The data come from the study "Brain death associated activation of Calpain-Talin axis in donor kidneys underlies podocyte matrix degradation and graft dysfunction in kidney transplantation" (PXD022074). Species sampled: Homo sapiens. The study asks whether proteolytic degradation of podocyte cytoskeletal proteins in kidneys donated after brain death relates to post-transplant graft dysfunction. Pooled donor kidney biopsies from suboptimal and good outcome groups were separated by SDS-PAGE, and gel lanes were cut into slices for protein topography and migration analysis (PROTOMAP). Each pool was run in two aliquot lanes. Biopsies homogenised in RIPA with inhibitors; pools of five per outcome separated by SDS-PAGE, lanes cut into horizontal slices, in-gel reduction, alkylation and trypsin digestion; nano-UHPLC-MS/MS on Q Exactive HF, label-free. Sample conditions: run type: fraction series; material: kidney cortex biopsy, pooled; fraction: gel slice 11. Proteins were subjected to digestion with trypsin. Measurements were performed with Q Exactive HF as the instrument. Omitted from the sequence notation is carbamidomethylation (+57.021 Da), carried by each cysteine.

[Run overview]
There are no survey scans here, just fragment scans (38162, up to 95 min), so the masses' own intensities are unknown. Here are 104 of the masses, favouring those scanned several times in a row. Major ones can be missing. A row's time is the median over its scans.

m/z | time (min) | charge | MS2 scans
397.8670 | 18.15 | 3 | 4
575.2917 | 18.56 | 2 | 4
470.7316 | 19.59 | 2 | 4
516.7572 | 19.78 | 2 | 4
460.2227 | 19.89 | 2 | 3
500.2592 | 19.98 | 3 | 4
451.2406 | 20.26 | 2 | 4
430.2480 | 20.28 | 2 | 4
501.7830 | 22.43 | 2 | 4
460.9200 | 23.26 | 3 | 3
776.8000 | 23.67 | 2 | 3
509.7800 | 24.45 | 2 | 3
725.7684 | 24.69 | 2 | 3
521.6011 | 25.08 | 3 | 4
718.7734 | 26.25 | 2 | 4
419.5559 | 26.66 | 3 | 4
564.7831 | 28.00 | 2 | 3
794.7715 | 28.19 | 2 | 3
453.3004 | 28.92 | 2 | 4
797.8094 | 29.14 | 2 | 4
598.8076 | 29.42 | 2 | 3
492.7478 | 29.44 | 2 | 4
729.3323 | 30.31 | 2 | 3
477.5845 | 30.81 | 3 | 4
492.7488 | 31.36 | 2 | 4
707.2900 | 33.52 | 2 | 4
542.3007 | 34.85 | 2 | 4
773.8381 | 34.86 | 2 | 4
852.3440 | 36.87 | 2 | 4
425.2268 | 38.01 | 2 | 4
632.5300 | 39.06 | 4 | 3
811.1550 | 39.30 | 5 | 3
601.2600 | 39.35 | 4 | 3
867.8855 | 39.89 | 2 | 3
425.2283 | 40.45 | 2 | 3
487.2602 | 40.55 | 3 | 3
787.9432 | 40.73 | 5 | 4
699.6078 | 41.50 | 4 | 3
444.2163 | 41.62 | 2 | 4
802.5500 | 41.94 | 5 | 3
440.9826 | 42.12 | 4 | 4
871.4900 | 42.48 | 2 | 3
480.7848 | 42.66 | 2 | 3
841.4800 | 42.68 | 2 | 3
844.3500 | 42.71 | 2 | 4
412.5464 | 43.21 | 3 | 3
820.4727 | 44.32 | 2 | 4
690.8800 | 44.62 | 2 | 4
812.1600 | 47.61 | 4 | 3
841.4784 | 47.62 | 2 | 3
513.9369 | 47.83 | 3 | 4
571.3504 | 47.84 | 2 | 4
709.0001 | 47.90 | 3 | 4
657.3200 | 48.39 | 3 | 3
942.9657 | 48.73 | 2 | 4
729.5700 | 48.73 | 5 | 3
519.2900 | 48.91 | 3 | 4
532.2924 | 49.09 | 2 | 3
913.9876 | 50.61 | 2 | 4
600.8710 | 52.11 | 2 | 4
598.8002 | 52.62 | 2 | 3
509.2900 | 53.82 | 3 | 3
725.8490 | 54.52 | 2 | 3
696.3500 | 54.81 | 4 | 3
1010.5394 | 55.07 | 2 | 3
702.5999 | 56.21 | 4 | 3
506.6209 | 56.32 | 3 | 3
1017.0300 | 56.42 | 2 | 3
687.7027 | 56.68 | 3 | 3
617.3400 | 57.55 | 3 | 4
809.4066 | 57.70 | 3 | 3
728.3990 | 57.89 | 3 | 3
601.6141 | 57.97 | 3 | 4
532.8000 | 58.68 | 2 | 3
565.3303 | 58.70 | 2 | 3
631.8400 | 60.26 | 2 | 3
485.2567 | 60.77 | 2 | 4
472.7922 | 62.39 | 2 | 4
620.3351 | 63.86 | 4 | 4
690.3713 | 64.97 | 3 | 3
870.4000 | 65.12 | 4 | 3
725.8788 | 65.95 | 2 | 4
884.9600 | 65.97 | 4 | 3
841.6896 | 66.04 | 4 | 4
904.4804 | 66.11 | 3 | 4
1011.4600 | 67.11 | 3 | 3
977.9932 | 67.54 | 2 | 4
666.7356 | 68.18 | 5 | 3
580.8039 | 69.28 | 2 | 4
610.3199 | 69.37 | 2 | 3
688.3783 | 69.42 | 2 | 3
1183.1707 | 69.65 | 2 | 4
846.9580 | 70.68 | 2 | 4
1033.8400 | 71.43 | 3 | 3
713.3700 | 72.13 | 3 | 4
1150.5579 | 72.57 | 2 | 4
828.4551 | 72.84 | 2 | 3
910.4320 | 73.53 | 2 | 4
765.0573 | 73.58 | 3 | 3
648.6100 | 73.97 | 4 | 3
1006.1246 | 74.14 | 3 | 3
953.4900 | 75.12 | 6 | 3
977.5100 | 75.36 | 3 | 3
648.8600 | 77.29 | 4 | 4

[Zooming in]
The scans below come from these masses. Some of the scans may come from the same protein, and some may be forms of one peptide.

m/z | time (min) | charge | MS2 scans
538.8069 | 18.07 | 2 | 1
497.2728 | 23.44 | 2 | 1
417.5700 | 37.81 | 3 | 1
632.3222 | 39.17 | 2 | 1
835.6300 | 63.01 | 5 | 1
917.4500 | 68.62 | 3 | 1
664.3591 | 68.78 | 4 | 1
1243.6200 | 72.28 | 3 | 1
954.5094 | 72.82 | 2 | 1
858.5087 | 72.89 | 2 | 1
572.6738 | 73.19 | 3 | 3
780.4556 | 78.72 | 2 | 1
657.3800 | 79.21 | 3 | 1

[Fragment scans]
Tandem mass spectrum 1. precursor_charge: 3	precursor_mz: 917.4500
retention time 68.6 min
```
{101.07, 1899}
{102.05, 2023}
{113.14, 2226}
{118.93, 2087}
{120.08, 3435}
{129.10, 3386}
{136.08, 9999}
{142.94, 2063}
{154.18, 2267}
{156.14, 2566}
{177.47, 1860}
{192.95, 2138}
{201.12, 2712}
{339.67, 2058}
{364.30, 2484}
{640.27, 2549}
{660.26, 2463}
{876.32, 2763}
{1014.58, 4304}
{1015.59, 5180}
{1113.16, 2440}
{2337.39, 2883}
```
Best hit: no confident match

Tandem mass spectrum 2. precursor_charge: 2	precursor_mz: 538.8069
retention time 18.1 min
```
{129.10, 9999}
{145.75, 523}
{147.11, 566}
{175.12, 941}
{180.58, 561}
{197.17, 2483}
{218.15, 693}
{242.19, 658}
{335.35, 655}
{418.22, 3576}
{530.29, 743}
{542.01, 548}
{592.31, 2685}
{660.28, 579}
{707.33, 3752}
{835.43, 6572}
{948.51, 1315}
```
Best hit: KIKDSTAASR (prob. 99%)
Protein: Phosphatidylinositol-binding clathrin assembly protein (PICALM, Q13492)
Ion assignments:
175.12	y1
242.19	b2
418.22	y8^2
530.29	parent-NH3^2
592.31	y6
707.33	y7
835.43	y8
948.51	y9

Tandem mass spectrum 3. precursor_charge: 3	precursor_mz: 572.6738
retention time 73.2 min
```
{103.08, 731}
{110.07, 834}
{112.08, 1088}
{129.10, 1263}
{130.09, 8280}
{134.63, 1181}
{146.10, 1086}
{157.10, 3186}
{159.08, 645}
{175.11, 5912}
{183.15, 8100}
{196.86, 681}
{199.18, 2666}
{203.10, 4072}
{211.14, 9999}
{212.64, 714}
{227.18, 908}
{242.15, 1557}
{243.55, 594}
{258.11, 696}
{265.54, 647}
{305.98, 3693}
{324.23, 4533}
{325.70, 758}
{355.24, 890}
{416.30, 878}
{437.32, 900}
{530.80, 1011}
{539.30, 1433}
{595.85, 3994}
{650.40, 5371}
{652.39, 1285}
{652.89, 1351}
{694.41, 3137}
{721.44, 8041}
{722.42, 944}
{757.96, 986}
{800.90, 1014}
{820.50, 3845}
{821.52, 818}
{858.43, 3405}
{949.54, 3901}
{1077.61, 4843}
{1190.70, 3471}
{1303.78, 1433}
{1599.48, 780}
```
Best hit: TTPLILQEVASFLKR (prob. 99%)
Protein: Arylsulfatase L (ARSL, P51690)
Ion assignments:
159.08	int. AS
175.11	a2
183.15	int. PL-CO
199.18	int. LI-CO
203.10	b2
211.14	int. PL
227.18	int. LI
242.15	int. LQ
258.11	int. QE
324.23	int. PLI
325.70	y5^2
355.24	int. ILQ
416.30	y3
530.80	y9-NH3^2
539.30	y9^2
595.85	y10^2
650.40	y5
652.39	y11^2
652.89	y11^2 13C
694.41	int. PLILQE
721.44	y6
820.50	y7
949.54	y8
1077.61	y9
1190.70	y10
1303.78	y11

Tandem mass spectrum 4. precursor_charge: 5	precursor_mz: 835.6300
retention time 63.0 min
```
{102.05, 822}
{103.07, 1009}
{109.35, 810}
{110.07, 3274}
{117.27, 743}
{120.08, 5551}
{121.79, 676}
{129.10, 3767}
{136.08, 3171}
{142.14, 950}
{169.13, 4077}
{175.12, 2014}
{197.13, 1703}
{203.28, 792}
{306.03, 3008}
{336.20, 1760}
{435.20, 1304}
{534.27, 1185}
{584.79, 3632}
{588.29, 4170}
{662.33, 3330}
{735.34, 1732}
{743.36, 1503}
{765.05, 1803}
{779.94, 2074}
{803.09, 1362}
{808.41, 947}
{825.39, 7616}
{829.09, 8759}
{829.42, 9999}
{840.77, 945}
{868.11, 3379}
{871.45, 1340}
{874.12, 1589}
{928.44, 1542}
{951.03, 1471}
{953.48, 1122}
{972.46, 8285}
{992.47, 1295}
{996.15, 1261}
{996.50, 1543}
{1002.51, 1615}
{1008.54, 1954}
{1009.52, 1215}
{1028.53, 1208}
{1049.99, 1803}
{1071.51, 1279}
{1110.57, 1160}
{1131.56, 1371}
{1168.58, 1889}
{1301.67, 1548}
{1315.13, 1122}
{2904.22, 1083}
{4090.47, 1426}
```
Best hit: VVHHDPPLLFDLSRDPSETHILTPASEPVFYQVMER at M+2 (prob. 90%)
Protein: Arylsulfatase L (ARSL, P51690)
Ion assignments:
102.05	imm E
110.07	imm H
120.08	imm F
136.08	imm Y
169.13	int. PV-CO
175.12	y1
197.13	int. PV
336.20	b3
435.20	y3
534.27	y4
584.79	y9^2
588.29	b5
662.33	y5
765.05	b20^3
825.39	y6
871.45	b15^2
874.12	b23^3
972.46	y7
1168.58	y9
1301.67	b23-H2O^2

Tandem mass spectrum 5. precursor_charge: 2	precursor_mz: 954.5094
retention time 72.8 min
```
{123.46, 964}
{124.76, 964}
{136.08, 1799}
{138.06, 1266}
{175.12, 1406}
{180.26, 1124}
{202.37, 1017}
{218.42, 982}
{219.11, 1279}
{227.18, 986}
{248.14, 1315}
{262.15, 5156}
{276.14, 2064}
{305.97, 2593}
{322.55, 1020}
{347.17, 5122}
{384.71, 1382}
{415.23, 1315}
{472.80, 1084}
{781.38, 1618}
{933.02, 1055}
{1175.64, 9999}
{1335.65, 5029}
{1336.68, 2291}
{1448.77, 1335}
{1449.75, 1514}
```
Best hit: QFALLCPALLYQIDSR (prob. 99%)
Protein: Zinc transporter ZIP5 (SLC39A5, Q6ZMH5)
Ion assignments:
136.08	imm Y
175.12	y1
219.11	int. FA
248.14	a2
262.15	y2
276.14	b2
347.17	b3
781.38	y6
1175.64	y10
1335.65	y11
1448.77	y12

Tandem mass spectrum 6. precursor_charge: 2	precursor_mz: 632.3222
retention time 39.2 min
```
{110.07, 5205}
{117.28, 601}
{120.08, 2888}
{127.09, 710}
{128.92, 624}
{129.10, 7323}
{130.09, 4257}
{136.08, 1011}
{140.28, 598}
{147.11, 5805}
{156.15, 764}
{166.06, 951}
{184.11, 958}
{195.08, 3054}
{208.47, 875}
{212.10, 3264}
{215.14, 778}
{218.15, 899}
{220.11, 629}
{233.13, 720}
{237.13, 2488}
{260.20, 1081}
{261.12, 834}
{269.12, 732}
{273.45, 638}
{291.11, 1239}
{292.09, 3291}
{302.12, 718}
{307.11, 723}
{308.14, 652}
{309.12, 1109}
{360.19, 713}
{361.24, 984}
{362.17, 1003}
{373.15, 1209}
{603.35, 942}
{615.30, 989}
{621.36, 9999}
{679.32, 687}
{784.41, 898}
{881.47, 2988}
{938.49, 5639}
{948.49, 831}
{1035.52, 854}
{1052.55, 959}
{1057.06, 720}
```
Best hit: NPNGPYPYTLK (prob. 99%)
Protein: Heterogeneous nuclear ribonucleoprotein L (HNRNPL, P14866)
Ion assignments:
129.10	y1-H2O
130.09	y1-NH3
136.08	imm Y
147.11	y1
184.11	a2
195.08	b2-NH3
212.10	b2
215.14	int. TL
233.13	int. PY-CO
260.20	y2
261.12	int. PY
269.12	int. PNG
308.14	b3-H2O
309.12	b3-NH3
361.24	y3
362.17	int. PYT
603.35	y5-H2O
621.36	y5
784.41	y6
881.47	y7
938.49	y8
1035.52	y9-NH3
1052.55	y9

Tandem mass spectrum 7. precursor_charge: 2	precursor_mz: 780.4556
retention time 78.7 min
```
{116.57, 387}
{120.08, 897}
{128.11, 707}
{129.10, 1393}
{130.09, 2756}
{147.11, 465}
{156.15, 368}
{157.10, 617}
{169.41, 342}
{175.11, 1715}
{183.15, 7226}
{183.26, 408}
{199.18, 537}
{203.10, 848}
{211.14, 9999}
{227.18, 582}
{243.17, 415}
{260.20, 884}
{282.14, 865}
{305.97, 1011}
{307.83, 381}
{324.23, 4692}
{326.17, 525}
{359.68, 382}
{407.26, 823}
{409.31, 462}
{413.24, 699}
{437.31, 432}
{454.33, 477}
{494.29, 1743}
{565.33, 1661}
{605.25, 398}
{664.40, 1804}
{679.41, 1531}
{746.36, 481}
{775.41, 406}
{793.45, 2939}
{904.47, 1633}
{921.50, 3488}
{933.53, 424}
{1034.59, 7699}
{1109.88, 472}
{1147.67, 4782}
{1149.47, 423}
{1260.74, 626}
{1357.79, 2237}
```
Relative to scan 3, this peptide measures about 156.10 Da lighter. Recurring here: scan 3's b2. Shifted by that mass: scan 3's y3 to 260.20 (y2 here), y5 to 494.29 (y4 here), y6 to 565.33 (y5 here), y7 to 664.40 (y6 here), y8 to 793.45 (y7 here).
Best hit: TTPLILQEVASFLK (prob. 99%)
Protein: Arylsulfatase L (ARSL, P51690)
Ion assignments:
120.08	imm F
129.10	y1-H2O
130.09	y1-NH3
147.11	y1
175.11	a2
183.15	int. PL-CO
199.18	int. LI-CO
203.10	b2
211.14	int. PL
227.18	int. LI
243.17	y2-NH3
260.20	y2
282.14	b3-H2O
324.23	int. PLI
407.26	y3
413.24	b4
437.31	int. PLIL
494.29	y4
565.33	y5
664.40	y6
679.41	y12^2
793.45	y7
904.47	y8-NH3
921.50	y8
1034.59	y9
1147.67	y10
1260.74	y11
1357.79	y12

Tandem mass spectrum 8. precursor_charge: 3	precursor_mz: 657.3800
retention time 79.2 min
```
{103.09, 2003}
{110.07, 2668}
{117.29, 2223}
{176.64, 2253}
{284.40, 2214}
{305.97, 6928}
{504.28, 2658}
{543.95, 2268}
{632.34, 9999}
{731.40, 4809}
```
Best hit: unknown

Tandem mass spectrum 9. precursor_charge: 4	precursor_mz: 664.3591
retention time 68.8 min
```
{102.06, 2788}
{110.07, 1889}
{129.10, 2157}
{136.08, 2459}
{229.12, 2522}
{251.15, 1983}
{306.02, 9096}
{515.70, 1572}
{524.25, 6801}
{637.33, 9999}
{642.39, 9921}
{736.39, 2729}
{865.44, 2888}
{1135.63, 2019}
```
Best hit: HLSDAIVEVEEALIQIHDPELRK (prob. 90%)
Protein: Late secretory pathway protein AVL9 homolog (AVL9, Q8NBF6)
Ion assignments:
102.06	imm E
110.07	imm H
129.10	y1-H2O
229.12	int. VE
251.15	b2
524.25	b5
637.33	b6
642.39	y5
736.39	b7
865.44	b8
1135.63	y9

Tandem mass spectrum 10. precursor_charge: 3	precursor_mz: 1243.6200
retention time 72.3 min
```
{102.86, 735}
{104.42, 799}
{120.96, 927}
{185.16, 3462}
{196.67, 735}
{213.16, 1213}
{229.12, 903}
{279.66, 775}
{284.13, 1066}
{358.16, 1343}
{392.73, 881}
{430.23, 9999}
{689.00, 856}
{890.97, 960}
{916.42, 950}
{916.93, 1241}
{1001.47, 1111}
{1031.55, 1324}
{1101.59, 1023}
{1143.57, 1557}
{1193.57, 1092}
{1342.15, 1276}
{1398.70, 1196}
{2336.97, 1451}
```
Best hit: LVSDDLDSSLANLVGNLGIGNGTTKNDVNWSQPGEK at M+1 (prob. 50%)
Protein: Phosphatidylinositol-binding clathrin assembly protein (PICALM, Q13492), if the peptide is right
Ion assignments:
185.16	a2
213.16	b2
229.12	int. DL
284.13	int. PGE
430.23	y4
916.42	y17^2
1001.47	y19^2
1143.57	y22^2
1398.70	y27^2

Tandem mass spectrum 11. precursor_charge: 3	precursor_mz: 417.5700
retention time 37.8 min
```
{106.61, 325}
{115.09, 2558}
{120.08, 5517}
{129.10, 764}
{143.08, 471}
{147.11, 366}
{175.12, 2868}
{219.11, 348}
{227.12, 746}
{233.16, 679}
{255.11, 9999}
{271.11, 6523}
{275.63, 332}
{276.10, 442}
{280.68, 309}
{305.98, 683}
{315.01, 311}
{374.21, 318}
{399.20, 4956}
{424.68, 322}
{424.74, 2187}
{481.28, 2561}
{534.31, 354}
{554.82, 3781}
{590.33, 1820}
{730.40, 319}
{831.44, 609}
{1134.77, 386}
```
Best hit: AAFLTGRYPVR (prob. 99%)
Protein: Arylsulfatase L (ARSL, P51690)
Ion assignments:
115.09	a2
120.08	imm F
143.08	b2
175.12	y1
219.11	int. AF
374.21	y6^2
424.74	y7^2
481.28	y8^2
534.31	y4
554.82	y9^2
590.33	y10^2
730.40	y6-NH3
831.44	y7-NH3

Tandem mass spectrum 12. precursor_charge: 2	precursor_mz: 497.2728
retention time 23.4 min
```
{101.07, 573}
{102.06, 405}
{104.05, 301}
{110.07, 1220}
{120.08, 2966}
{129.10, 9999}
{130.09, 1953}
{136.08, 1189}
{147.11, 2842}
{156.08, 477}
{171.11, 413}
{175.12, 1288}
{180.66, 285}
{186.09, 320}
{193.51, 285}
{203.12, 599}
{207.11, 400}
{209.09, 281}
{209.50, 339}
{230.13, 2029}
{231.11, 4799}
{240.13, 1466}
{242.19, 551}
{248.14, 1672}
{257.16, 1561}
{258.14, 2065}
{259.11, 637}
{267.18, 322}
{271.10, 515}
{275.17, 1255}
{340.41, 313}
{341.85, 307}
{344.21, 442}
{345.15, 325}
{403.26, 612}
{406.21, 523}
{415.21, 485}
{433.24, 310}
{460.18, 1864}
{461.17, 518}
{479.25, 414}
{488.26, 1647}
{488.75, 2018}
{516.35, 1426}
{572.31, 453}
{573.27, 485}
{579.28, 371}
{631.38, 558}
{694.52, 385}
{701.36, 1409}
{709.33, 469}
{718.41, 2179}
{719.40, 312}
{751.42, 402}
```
Best hit: QFSDLKQK (prob. 99%)
Protein: Phosphopentomutase (PGM2, Q96G03)
Ion assignments:
101.07	a1
120.08	imm F
129.10	y1-H2O
130.09	y1-NH3
147.11	y1
242.19	int. LK
248.14	a2
257.16	y2-H2O
258.14	y2-NH3
259.11	b2-NH3
275.17	y2
345.15	b3-H2O
403.26	y3
415.21	b7-H2O^2
433.24	y7^2
460.18	b4-H2O
461.17	b4-NH3
488.26	parent-H2O^2
488.75	parent-NH3^2
516.35	y4
631.38	y5
701.36	b6-H2O
718.41	y6

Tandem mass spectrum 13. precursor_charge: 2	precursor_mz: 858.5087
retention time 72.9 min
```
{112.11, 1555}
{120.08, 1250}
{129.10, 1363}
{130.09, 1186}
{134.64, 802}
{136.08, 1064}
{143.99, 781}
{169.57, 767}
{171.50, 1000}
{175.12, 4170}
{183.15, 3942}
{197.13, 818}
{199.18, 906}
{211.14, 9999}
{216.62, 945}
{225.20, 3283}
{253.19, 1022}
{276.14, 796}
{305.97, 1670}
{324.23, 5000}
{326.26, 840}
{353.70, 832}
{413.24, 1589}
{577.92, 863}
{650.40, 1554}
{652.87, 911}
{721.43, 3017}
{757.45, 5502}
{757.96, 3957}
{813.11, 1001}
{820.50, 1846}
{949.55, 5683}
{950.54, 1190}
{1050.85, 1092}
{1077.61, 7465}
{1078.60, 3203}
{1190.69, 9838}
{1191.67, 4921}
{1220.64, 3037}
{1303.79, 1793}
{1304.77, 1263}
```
The same neutral mass as scan 3, at another charge and at about the same time. Shared peaks include that scan's y5, y6, y7, y8, y9, y10 and y11.
Best hit: TTPLILQEVASFLKR (prob. 99%)
Protein: Arylsulfatase L (ARSL, P51690)
Ion assignments:
120.08	imm F
175.12	y1
183.15	int. PL-CO
211.14	int. PL
324.23	int. PLI
413.24	b4
650.40	y5
721.43	y6
757.45	y13^2
820.50	y7
949.55	y8
1077.61	y9
1190.69	y10
1303.79	y11

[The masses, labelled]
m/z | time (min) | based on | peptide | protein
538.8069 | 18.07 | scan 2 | KIKDSTAASR | PICALM
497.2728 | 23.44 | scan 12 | QFSDLKQK | PGM2
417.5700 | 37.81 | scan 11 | AAFLTGRYPVR | ARSL
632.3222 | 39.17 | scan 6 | NPNGPYPYTLK | HNRNPL
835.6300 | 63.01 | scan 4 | VVHHDPPLLFDLSRDPSETHILTPASEPVFYQVMER at M+2 | ARSL
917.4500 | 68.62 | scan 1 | unknown | -
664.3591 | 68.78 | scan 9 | HLSDAIVEVEEALIQIHDPELRK | AVL9
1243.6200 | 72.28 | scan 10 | LVSDDLDSSLANLVGNLGIGNGTTKNDVNWSQPGEK at M+1 (uncertain) | PICALM, if the peptide is right
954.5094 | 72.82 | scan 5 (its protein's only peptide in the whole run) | QFALLCPALLYQIDSR | SLC39A5 (rests on one peptide)
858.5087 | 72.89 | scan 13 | TTPLILQEVASFLKR | ARSL
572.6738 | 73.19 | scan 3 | TTPLILQEVASFLKR | ARSL
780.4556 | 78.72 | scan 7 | TTPLILQEVASFLK | ARSL
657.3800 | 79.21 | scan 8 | unknown | -

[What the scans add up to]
- Scans 3, 4, 7, 11 and 13: 4 peptides of Arylsulfatase L (ARSL, P51690). These scans cover residues 91-101, 271-285 and 505-540 of its 589 residues.